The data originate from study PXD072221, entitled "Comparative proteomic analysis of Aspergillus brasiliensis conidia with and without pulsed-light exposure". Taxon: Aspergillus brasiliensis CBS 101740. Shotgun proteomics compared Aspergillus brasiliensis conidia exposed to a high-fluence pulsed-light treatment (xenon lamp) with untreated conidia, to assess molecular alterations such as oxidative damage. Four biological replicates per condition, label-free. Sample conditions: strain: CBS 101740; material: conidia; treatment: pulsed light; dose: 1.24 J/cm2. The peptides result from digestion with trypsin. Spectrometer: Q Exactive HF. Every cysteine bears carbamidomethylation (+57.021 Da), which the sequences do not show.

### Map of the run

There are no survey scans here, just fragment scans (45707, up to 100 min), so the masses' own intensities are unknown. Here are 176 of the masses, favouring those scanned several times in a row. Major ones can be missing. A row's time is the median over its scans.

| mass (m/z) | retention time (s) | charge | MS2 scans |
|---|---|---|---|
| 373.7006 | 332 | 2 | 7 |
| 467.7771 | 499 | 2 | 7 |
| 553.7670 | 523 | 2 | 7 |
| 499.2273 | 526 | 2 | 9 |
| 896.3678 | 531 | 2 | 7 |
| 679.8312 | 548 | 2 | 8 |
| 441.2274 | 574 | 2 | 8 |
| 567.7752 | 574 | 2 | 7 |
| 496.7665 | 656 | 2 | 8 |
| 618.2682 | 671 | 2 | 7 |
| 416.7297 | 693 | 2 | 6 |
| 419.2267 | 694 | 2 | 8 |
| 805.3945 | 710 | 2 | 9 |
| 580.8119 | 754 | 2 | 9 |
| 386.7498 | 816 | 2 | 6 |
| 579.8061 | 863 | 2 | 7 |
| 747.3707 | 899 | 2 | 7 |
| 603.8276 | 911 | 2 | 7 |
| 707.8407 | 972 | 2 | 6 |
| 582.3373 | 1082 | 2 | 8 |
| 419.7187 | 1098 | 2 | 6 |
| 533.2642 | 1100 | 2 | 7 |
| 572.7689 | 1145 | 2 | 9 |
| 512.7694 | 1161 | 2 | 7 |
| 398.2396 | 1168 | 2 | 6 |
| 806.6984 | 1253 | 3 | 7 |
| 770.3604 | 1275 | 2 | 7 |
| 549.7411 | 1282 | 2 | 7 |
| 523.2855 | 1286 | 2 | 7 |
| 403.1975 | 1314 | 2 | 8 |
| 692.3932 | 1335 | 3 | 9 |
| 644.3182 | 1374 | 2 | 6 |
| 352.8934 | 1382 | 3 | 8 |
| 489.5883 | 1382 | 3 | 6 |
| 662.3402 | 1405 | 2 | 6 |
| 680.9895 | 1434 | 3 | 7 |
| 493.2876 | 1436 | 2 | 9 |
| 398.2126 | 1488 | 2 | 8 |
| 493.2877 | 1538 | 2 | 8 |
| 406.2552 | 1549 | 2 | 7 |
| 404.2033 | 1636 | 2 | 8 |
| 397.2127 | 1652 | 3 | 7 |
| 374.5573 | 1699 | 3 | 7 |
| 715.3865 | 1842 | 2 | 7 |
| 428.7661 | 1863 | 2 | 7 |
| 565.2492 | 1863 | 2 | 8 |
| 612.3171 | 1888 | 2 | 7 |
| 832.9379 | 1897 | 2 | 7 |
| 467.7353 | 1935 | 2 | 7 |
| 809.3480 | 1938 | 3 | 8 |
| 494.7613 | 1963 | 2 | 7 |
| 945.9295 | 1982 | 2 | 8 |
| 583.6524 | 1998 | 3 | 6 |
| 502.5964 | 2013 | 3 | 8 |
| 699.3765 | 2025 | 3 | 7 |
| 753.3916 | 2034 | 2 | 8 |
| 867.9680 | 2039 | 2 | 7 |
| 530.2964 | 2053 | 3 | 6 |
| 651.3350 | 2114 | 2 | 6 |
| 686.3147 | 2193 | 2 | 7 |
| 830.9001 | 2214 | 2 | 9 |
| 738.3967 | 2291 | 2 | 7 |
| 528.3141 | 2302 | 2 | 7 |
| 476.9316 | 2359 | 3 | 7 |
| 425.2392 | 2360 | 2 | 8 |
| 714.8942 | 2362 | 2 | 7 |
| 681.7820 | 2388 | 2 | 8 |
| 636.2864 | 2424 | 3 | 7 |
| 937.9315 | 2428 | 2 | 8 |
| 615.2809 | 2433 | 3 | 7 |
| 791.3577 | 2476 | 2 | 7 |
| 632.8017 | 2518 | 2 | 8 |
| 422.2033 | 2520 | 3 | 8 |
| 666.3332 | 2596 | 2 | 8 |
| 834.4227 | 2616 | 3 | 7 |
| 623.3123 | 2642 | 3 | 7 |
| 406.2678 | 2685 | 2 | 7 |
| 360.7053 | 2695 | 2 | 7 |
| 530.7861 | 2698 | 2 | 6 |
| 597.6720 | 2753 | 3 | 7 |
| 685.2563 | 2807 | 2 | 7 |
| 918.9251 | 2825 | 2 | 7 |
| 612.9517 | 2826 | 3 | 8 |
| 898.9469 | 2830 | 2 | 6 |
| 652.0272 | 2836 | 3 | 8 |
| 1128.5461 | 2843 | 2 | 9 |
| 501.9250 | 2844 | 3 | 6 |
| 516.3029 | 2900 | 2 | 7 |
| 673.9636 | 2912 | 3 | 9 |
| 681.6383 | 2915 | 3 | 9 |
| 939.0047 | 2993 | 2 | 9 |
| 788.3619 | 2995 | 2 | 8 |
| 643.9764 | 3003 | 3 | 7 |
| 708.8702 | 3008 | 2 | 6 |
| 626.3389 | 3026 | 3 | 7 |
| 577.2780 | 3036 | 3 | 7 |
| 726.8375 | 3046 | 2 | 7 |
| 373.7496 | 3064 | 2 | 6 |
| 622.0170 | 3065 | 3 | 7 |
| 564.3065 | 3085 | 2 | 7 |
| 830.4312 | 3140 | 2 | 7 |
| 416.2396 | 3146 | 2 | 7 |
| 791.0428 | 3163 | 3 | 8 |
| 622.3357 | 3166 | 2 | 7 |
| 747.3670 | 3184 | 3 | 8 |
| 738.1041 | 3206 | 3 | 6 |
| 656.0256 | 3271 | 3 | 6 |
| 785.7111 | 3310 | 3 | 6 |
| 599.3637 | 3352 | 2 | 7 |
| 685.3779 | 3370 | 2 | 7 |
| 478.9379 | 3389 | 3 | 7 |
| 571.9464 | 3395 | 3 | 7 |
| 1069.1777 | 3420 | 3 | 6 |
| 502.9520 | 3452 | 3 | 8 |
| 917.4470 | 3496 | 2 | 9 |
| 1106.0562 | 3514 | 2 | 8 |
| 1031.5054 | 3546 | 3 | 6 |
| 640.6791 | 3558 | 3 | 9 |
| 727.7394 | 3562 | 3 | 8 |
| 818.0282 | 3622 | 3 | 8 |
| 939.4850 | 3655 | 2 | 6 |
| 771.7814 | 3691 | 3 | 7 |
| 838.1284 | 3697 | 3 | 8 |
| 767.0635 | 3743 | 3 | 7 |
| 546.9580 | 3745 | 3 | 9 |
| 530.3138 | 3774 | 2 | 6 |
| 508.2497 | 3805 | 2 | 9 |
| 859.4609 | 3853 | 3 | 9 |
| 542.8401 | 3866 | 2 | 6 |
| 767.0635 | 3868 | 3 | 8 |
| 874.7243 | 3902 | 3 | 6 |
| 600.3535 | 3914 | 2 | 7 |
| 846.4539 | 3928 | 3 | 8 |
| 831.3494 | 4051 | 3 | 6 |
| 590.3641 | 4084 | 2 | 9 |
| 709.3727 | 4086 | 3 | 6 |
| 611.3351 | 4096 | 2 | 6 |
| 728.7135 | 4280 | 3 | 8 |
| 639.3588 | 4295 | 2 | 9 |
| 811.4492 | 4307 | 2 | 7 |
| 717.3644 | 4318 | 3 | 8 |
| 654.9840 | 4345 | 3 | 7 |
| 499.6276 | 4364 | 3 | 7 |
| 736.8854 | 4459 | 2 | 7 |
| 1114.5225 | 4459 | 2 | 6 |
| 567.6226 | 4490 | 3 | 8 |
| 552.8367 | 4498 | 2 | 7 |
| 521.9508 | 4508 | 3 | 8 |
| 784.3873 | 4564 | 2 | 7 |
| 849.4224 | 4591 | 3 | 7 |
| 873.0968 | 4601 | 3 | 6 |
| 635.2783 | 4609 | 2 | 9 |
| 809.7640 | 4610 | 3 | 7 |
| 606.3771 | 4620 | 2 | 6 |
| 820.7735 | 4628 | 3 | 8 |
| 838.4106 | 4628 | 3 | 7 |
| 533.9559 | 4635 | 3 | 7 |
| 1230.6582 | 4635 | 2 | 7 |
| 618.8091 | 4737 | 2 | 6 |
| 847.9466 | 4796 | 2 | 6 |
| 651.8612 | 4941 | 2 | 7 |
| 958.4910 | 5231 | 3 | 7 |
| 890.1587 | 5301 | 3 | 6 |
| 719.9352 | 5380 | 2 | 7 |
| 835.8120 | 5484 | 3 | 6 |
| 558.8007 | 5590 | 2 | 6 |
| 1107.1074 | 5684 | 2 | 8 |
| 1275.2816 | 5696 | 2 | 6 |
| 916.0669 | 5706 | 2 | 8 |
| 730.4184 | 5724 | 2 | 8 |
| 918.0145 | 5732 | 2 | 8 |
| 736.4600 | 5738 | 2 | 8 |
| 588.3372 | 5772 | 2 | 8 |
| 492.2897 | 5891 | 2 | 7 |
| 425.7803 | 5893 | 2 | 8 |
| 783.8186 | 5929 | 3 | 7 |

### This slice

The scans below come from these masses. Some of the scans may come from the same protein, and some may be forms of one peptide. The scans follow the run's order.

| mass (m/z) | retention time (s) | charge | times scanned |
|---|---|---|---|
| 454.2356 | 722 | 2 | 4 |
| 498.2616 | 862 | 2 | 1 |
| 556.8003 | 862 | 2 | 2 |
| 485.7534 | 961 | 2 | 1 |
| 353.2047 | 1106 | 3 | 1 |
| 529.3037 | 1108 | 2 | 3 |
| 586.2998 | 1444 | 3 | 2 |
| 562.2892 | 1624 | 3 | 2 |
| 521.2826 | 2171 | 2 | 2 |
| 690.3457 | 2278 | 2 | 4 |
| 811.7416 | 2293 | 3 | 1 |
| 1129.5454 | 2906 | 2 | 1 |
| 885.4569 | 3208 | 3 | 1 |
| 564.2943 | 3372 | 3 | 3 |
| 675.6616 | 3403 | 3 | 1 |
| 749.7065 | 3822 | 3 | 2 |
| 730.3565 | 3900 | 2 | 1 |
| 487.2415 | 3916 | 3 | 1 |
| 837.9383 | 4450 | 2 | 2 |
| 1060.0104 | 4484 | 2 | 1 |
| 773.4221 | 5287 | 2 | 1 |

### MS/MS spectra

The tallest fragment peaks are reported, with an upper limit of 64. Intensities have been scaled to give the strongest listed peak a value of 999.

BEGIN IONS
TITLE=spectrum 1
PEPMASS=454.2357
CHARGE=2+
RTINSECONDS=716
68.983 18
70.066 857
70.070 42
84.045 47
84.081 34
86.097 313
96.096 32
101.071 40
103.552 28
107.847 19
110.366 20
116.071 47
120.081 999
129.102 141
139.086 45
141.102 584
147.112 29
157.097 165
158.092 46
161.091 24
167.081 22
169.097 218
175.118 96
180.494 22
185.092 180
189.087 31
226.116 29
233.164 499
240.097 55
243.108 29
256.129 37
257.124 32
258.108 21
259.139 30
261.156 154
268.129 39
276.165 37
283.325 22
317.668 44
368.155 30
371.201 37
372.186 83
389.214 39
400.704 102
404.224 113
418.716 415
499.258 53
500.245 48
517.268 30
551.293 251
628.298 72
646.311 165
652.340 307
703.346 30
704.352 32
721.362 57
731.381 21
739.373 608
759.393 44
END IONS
Identified fragments: 175.118 y1 +R, 276.165 y2 +T, 404.224 y3 +Q, 551.293 y4 +F, 652.340 y5 +T, 739.373 y6 +S, 418.716 y7 2+ +P, 169.097 b2 +AP, 256.129 b3 +S, 158.092 y1-NH3, 259.139 y2-NH3, 317.668 y5-H2O 2+, 721.362 y6-H2O, 141.102 a2, 157.097 int. PS-CO, 161.091 int. ST-CO, 167.081 int. PS-H2O, 185.092 int. PS, 189.087 int. ST, 70.066 imm(P), 84.045 imm(Q-NH3), 101.071 imm(Q), 120.081 imm(F)
Sequence: APSTFQTR
How sure: confident
Protein: Small ribosomal subunit protein eS1 (RPS1, A0A1L9UAU6)

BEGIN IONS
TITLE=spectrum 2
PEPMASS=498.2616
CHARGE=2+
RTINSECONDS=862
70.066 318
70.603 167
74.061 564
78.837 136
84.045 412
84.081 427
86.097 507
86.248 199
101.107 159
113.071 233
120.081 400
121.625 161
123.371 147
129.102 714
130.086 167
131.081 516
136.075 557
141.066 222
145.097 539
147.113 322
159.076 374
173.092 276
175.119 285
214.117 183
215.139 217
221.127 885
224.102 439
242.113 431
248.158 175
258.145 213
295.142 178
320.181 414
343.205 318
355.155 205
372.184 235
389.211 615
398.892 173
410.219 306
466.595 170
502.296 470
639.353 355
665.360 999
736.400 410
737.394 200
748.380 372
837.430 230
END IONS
Identified fragments: 147.113 y1 +K, 389.211 y3 +NQ, 502.296 y4 +L, 665.360 y5 +Y, 736.400 y6 +A, 837.430 y7 +T, 159.076 b2 +GT, 129.102 y1-H2O, 130.086 y1-NH3, 258.145 y2-NH3, 372.184 y3-NH3, 410.219 y7-H2O 2+, 141.066 b2-H2O, 242.113 b3-H2O, 131.081 a2, 145.097 int. TA-CO, 173.092 int. TA, 74.061 imm(T), 84.045 imm(Q-NH3), 84.081 imm(K-NH3), 86.097 imm(L/I), 101.107 imm(K), 136.075 imm(Y)
Sequence: GTTAYLNQK
How sure: confident
Protein: proteasome endopeptidase complex (ASPBRDRAFT_191115, A0A1L9V1S1)

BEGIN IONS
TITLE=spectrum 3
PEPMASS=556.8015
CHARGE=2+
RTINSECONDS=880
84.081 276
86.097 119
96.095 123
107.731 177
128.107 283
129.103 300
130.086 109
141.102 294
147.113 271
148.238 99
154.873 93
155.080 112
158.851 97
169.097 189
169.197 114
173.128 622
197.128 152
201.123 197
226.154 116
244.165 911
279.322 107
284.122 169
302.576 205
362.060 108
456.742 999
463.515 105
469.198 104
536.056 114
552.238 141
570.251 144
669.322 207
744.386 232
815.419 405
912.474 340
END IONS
Identified fragments: 147.113 y1 +K, 244.165 y2 +P, 744.386 y7, 815.419 y8 +A, 912.474 y9 +P, 456.742 y9 2+, 201.123 b2 +VT, 669.322 b7, 129.103 y1-H2O, 130.086 y1-NH3, 226.154 y2-H2O, 173.128 a2, 141.102 int. PA-CO, 169.097 int. PA, 197.128 int. VP, 284.122 int. PAD, 570.251 int. PADGQT, 84.081 imm(K-NH3)
Sequence: VTPADGQTVPK
How sure: confident
Protein: SnoaL-like domain-containing protein (ASPBRDRAFT_34423, A0A1L9U612)

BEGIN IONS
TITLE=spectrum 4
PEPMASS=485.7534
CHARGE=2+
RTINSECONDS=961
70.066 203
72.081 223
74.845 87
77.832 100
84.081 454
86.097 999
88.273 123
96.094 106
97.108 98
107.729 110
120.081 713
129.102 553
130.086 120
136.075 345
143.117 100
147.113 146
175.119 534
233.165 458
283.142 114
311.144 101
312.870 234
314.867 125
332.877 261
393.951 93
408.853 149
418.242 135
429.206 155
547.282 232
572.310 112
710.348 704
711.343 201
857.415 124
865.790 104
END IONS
Identified fragments: 175.119 y1 +R, 418.242 y3 +KD, 547.282 y4 +E, 710.348 y5 +Y, 857.415 y6 +F, 233.165 a2, 84.081 imm(K-NH3), 86.097 imm(L/I), 120.081 imm(F), 136.075 imm(Y)
Sequence: LFYEKDR
How sure: fairly confident
Protein: SnoaL-like domain-containing protein (ASPBRDRAFT_34423, A0A1L9U612)

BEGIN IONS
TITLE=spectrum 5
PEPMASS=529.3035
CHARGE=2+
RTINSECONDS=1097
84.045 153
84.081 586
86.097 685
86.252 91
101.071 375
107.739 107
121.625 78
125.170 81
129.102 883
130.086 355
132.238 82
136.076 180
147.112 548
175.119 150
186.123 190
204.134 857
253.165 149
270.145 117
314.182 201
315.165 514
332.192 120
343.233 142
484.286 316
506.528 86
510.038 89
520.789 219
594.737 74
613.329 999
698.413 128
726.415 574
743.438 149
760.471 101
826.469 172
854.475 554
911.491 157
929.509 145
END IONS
Identified fragments: 147.112 y1 +K, 204.134 y2 +G, 332.192 y3 +Q, 484.286 b4, 613.329 b5 +E, 726.415 b6 +I, 854.475 b7 +Q, 911.491 b8 +G, 129.102 y1-H2O, 130.086 y1-NH3, 186.123 y2-H2O, 314.182 y3-H2O, 315.165 y3-NH3, 253.165 b2-NH3, 520.789 p-NH3 2+, 84.045 imm(E-H2O), 84.081 imm(K-NH3), 86.097 imm(L/I), 101.071 imm(Q)
Sequence: LRVDEIQGK
How sure: confident
Protein: Small ribosomal subunit protein eS1 (RPS1, A0A1L9UAU6)

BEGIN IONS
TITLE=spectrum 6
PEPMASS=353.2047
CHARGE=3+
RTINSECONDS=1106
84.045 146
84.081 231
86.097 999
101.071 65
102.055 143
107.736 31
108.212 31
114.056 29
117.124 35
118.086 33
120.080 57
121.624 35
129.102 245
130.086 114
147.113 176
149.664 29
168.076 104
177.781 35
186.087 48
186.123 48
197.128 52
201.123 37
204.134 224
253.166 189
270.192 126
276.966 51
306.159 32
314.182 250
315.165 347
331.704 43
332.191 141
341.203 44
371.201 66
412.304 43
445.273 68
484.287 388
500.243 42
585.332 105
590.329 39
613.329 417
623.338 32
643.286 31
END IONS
The same neutral mass as scan 5, in a different charge state and at about the same time. Shared peaks include that scan's b4, b5, y1, y2 and y3.
Identified fragments: 147.113 y1 +K, 204.134 y2 +G, 332.191 y3 +Q, 445.273 y4 +I, 270.192 b2 +LR, 484.287 b4 +VD, 613.329 b5 +E, 129.102 y1-H2O, 130.086 y1-NH3, 186.123 y2-H2O, 314.182 y3-H2O, 315.165 y3-NH3, 253.166 b2-NH3, 585.332 a5, 186.087 int. QG, 371.201 int. RVD, 500.243 int. RVDE, 84.045 imm(E-H2O), 84.081 imm(K-NH3), 86.097 imm(L/I), 101.071 imm(Q), 102.055 imm(E)
Sequence: LRVDEIQGK
How sure: confident
Protein: Small ribosomal subunit protein eS1 (RPS1, A0A1L9UAU6)

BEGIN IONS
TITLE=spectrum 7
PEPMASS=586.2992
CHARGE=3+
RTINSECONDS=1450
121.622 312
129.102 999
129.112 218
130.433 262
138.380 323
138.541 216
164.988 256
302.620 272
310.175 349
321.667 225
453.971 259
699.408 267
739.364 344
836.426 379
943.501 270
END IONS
Identified fragments: 739.364 y6, 836.426 y7 +P, 129.112 imm(R)
Sequence: KDEYSVKAPSTFQTR
How sure: tentative
Protein: Small ribosomal subunit protein eS1 (RPS1, A0A1L9UAU6), if the peptide is right

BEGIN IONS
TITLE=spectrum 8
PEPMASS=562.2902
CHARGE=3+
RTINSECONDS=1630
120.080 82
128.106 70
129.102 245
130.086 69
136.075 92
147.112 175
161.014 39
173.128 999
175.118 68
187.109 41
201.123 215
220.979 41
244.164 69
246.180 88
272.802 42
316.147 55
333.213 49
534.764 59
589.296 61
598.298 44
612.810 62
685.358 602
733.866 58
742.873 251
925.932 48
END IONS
Identified fragments: 147.112 y1 +K, 246.180 y2 +V, 333.213 y3 +S, 685.358 y11 2+, 742.873 y12 2+ +D, 201.123 b2 +TV, 316.147 b3 +D, 129.102 y1-H2O, 130.086 y1-NH3, 733.866 y12-H2O 2+, 173.128 a2, 120.080 imm(F), 136.075 imm(Y)
Sequence: TVDPFTRKDEYSVK
How sure: fairly confident
Protein: Small ribosomal subunit protein eS1 (RPS1, A0A1L9UAU6)

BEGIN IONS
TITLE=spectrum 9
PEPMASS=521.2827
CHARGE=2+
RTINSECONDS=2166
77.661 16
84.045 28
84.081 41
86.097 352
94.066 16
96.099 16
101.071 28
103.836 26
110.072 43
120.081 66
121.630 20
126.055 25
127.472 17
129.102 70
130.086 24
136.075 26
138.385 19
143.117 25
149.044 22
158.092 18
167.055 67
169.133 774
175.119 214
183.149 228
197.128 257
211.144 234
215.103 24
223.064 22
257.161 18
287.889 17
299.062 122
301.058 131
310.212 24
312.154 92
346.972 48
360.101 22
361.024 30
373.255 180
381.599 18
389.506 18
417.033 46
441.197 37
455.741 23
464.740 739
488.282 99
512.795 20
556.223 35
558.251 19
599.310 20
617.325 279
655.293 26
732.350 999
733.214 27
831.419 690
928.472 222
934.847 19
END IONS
Identified fragments: 175.119 y1 +R, 373.255 y3 +VV, 488.282 y4 +D, 617.325 y5 +E, 732.350 y6 +D, 831.419 y7 +V, 928.472 y8 +P, 464.740 y8 2+, 211.144 b2 +LP, 310.212 b3 +V, 158.092 y1-NH3, 257.161 y2-NH3, 599.310 y5-H2O, 183.149 a2, 169.133 int. PV-CO, 197.128 int. PV, 215.103 int. VD, 312.154 int. PVD, 360.101 int. DED, 441.197 int. PVDE, 556.223 int. PVDED, 655.293 int. PVDEDV, 84.045 imm(E-H2O), 86.097 imm(L/I)
Sequence: LPVDEDVVR
How sure: confident
Protein: HypA-like protein (ASPBRDRAFT_45694, A0A1L9UCH5)

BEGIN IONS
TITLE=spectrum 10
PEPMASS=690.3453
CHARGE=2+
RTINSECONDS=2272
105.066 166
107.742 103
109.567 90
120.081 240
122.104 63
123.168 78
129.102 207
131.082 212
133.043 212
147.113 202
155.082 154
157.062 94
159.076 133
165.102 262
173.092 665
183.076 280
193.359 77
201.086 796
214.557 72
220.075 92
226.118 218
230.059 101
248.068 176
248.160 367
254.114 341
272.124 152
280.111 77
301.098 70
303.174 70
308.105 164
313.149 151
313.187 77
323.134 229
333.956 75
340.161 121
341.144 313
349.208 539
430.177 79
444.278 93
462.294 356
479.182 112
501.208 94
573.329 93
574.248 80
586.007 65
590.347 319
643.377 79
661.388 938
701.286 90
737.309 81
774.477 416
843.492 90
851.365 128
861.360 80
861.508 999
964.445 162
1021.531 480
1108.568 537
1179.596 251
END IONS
Identified fragments: 147.113 y1 +K, 248.160 y2 +T, 349.208 y3 +T, 462.294 y4 +L, 590.347 y5 +Q, 661.388 y6 +A, 774.477 y7 +L, 861.508 y8 +S, 1021.531 y9 +C, 1108.568 y10 +S, 1179.596 y11 +A, 201.086 b2 +EA, 272.124 b3 +A, 129.102 y1-H2O, 444.278 y4-H2O, 573.329 y5-NH3, 643.377 y6-H2O, 843.492 y8-H2O, 183.076 b2-H2O, 254.114 b3-H2O, 341.144 b4-H2O, 701.286 b7-H2O, 173.092 a2, 131.082 int. AS-CO, 159.076 int. AS, 220.075 int. SC-CO, 230.059 int. SC-H2O, 248.068 int. SC, 313.187 int. LAQ, 133.043 imm(C(cam))
Sequence: EAASCSLAQLTTK
How sure: confident
Protein: Small ribosomal subunit protein eS1 (RPS1, A0A1L9UAU6)

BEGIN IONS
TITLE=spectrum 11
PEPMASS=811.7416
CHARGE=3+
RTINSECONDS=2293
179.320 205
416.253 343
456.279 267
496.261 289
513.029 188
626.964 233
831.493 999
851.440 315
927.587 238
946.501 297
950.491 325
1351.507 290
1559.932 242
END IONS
Identified fragments: none
Sequence: unknown

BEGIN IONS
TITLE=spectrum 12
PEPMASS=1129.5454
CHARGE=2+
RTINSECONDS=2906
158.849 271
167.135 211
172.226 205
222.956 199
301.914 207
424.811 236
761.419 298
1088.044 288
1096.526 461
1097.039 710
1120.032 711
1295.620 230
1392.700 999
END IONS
Identified fragments: none
Sequence: no reliable match

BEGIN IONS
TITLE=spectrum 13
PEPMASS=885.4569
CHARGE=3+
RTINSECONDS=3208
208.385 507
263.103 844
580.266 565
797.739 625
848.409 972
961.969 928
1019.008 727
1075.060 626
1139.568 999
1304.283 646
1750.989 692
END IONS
Identified fragments: 848.409 y15 2+, 961.969 y17 2+ +NL, 1075.060 y19 2+ +LL, 263.103 b2 +FD
Sequence: FDLGALLNLHGESTTDDKGHKVER via the M+2 peak
How sure: tentative
Protein: Small ribosomal subunit protein eS1 (RPS1, A0A1L9UAU6), if the peptide is right

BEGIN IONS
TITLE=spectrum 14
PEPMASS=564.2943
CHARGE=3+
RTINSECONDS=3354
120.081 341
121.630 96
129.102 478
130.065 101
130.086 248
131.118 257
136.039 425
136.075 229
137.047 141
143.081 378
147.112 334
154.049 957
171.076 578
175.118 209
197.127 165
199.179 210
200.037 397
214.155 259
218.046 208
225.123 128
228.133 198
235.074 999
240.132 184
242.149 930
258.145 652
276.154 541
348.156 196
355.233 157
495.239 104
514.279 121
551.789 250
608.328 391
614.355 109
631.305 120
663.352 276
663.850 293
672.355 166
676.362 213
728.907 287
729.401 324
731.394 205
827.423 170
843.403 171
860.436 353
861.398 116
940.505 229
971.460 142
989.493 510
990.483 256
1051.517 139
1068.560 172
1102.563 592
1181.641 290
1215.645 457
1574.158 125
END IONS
Identified fragments: 147.112 y1 +K, 276.154 y2 +E, 731.394 y6, 860.436 y7 +E, 989.493 y8 +E, 495.239 y8 2+, 1102.563 y9 +L, 551.789 y9 2+, 1215.645 y10 +I, 608.328 y10 2+, 672.355 y11 2+ +Q, 728.907 y12 2+ +L, 235.074 b2 +SM(ox), 348.156 b3 +L, 129.102 y1-H2O, 130.086 y1-NH3, 258.145 y2-H2O, 130.065 y2-NH3 2+, 843.403 y7-NH3, 971.460 y8-H2O, 663.352 y11-H2O 2+, 663.850 y11-NH3 2+, 171.076 b2-CH4SO, 214.155 int. LQ-CO, 242.149 int. LQ, 355.233 int. LQI
Sequence: SM(ox)LQILEEIRADEK
How sure: confident
Protein: HypA-like protein (ASPBRDRAFT_45694, A0A1L9UCH5)

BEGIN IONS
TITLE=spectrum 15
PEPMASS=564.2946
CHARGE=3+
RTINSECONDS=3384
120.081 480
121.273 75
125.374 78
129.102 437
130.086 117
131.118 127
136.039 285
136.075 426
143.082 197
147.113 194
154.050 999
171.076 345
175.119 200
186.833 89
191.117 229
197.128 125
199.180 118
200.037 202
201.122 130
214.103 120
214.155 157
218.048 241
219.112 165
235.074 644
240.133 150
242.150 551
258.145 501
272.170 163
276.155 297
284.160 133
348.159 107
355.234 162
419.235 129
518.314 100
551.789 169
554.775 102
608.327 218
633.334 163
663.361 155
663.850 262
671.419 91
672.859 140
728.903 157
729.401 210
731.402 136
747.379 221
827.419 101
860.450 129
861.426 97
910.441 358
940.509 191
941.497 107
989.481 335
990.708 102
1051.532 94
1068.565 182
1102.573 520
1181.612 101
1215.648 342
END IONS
Same precursor as scan 14. Recurring here: scan 14's y6, y7, y8, y9, y9 2+, y10, y10 2+ and y12 2+.
Identified fragments: 147.113 y1 +K, 276.155 y2 +E, 731.402 y6, 860.450 y7 +E, 989.481 y8 +E, 1102.573 y9 +L, 551.789 y9 2+, 1215.648 y10 +I, 608.327 y10 2+, 728.903 y12 2+ +LQ, 235.074 b2 +SM(ox), 348.159 b3 +L, 129.102 y1-H2O, 130.086 y1-NH3, 258.145 y2-H2O, 663.361 y11-H2O 2+, 663.850 y11-NH3 2+, 171.076 b2-CH4SO, 284.160 b3-CH4SO, 355.234 int. LQI, 729.401 y12 2+ M+1
Sequence: SM(ox)LQILEEIRADEK
How sure: confident
Protein: HypA-like protein (ASPBRDRAFT_45694, A0A1L9UCH5)

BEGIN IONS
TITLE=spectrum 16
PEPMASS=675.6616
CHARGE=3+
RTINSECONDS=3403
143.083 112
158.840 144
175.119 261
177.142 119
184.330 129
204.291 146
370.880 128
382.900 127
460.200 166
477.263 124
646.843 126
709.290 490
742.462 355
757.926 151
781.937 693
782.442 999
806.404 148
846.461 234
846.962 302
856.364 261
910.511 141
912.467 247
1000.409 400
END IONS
Identified fragments: 175.119 y1 +R, 709.290 y6, 856.364 y7 +F, 1000.409 y9 +GS, 912.467 b9
Sequence: KIDVDVGNALGSFGSTCER
How sure: fairly confident
Protein: Adenylosuccinate lyase (ASPBRDRAFT_406223, A0A1L9UXE2)

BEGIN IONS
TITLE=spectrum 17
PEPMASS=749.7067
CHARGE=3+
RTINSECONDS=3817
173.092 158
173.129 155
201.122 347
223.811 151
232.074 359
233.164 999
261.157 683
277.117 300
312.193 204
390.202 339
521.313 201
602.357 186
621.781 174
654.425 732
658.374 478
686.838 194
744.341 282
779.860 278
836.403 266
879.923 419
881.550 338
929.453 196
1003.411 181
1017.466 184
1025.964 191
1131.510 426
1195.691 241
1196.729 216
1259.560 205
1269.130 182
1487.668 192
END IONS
Identified fragments: 521.313 y4, 658.374 y5 +H, 1017.466 y8 +DED, 1131.510 y9 +N, 1259.560 y10 +Q, 1487.668 y12 +DL, 744.341 y12 2+, 779.860 y13 2+ +A, 836.403 y14 2+ +L, 879.923 y15 2+ +S, 929.453 y16 2+ +V, 261.157 b2 +IF, 390.202 b3 +E, 621.781 y10-NH3 2+, 233.164 a2, 201.122 int. SL, 277.117 int. FE
Sequence: IFEVSLADLQNDEDHAFRK
How sure: confident
Protein: Small ribosomal subunit protein eS1 (RPS1, A0A1L9UAU6)

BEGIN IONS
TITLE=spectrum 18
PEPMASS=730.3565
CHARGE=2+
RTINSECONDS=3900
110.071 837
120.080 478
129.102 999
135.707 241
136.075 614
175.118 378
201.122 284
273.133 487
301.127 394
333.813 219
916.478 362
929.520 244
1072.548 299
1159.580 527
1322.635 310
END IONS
Identified fragments: 175.118 y1 +R, 1072.548 y8, 1159.580 y9 +S, 1322.635 y10 +Y, 301.127 b2 +HY, 273.133 a2, 110.071 imm(H), 120.080 imm(F), 136.075 imm(Y)
Sequence: HYSNFLTFFQR
How sure: fairly confident
Protein: HypA-like protein (ASPBRDRAFT_45694, A0A1L9UCH5)

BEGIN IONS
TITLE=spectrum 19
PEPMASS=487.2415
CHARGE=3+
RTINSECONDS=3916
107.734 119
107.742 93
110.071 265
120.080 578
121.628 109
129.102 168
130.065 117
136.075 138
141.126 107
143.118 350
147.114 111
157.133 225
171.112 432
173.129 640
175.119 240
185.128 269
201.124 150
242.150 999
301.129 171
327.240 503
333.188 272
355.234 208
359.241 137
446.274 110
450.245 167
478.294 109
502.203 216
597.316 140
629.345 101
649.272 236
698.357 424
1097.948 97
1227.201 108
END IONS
Identified fragments: 175.119 y1 +R, 450.245 y3 +FQ, 597.316 y4 +F, 698.357 y5 +T, 301.129 b2 +HY, 502.203 b4 +SN, 649.272 b5 +F, 110.071 imm(H), 120.080 imm(F), 136.075 imm(Y)
Sequence: HYSNFLTFFQR
How sure: confident
Protein: HypA-like protein (ASPBRDRAFT_45694, A0A1L9UCH5)

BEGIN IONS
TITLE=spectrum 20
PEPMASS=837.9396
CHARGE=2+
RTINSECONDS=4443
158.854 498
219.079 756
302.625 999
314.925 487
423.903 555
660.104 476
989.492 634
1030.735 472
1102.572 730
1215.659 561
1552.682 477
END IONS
Compared with scan 14, this peptide measures about 16.00 Da lighter. Shared peaks include scan 14's y8, y9 and y10. Moved by the same mass: scan 14's b2 to 219.079.
Identified fragments: 989.492 y8, 1102.572 y9 +L, 1215.659 y10 +I, 219.079 b2 +SM
Sequence: SMLQILEEIRADEK
How sure: fairly confident
Protein: HypA-like protein (ASPBRDRAFT_45694, A0A1L9UCH5)

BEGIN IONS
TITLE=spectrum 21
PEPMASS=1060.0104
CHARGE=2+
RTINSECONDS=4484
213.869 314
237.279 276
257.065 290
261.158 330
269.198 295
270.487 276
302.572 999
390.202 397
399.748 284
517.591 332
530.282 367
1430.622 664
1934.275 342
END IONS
Compared with scan 17, this peptide measures about 128.09 Da lighter. The peaks in common include scan 17's b2 and b3. Moved by the same mass: that scan's y5 to 530.282 (y4 here).
Identified fragments: 530.282 y4, 1430.622 y12, 261.158 b2 +IF, 390.202 b3 +E
Sequence: IFEVSLADLQNDEDHAFR
How sure: tentative
Protein: Small ribosomal subunit protein eS1 (RPS1, A0A1L9UAU6), if the peptide is right

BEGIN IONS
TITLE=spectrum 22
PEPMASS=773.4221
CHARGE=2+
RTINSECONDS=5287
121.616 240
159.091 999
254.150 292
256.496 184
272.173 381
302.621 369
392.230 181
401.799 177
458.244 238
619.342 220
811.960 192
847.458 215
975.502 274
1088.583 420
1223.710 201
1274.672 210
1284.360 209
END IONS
Identified fragments: 619.342 y5, 847.458 y7 +DL, 975.502 y8 +Q, 1088.583 y9 +I, 1274.672 y10 +W, 458.244 b4, 254.150 b3-H2O, 159.091 imm(W)
Sequence: ASLWIQDLLMDLK
How sure: fairly confident
Protein: Adenylosuccinate lyase (ASPBRDRAFT_406223, A0A1L9UXE2)

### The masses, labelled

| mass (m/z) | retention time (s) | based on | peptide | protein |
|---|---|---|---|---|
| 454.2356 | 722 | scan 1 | APSTFQTR | RPS1 |
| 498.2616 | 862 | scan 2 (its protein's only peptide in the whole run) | GTTAYLNQK | proteasome endopeptidase complex (A0A1L9V1S1) (rests on one peptide) |
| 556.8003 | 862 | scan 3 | VTPADGQTVPK | SnoaL-like domain-containing protein (A0A1L9U612) |
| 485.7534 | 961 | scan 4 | LFYEKDR | SnoaL-like domain-containing protein (A0A1L9U612) |
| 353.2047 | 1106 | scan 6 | LRVDEIQGK | RPS1 |
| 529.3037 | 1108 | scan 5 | LRVDEIQGK | RPS1 |
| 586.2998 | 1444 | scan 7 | KDEYSVKAPSTFQTR (uncertain) | RPS1, if the peptide is right |
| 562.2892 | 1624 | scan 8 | TVDPFTRKDEYSVK | RPS1 |
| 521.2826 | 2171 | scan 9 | LPVDEDVVR | HypA-like protein (A0A1L9UCH5) |
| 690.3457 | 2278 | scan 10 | EAASCSLAQLTTK | RPS1 |
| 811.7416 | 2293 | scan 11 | unknown | - |
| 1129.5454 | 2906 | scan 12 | unknown | - |
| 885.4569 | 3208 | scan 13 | FDLGALLNLHGESTTDDKGHKVER via the M+2 peak (uncertain) | RPS1, if the peptide is right |
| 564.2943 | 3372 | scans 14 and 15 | SM(ox)LQILEEIRADEK | HypA-like protein (A0A1L9UCH5) |
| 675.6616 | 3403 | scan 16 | KIDVDVGNALGSFGSTCER | Adenylosuccinate lyase (A0A1L9UXE2) |
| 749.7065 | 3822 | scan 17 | IFEVSLADLQNDEDHAFRK | RPS1 |
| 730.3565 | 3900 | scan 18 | HYSNFLTFFQR | HypA-like protein (A0A1L9UCH5) |
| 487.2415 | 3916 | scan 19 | HYSNFLTFFQR | HypA-like protein (A0A1L9UCH5) |
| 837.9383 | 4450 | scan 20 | SMLQILEEIRADEK | HypA-like protein (A0A1L9UCH5) |
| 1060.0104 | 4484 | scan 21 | IFEVSLADLQNDEDHAFR (uncertain) | RPS1, if the peptide is right |
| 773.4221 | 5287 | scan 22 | ASLWIQDLLMDLK | Adenylosuccinate lyase (A0A1L9UXE2) |

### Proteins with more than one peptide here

- Scans 1, 5, 6, 8, 10 and 17: 5 peptides of Small ribosomal subunit protein eS1 (RPS1, A0A1L9UAU6). These scans cover residues 20-41, 65-83, 86-94 and 175-187 of its 256 residues. Scans 7, 13 and 21 may belong here too.
- Scans 3 and 4: 2 peptides of SnoaL-like domain-containing protein (ASPBRDRAFT_34423, A0A1L9U612). These scans cover residues 151-168 of its 237 residues.
- Scans 9, 14, 15, 18, 19 and 20: 3 peptides of HypA-like protein (ASPBRDRAFT_45694, A0A1L9UCH5). These scans cover residues 141-149, 166-176 and 266-279 of its 498 residues.
- Scans 16 and 22: 2 peptides of Adenylosuccinate lyase (ASPBRDRAFT_406223, A0A1L9UXE2). These scans cover residues 169-181 and 243-261 of its 483 residues.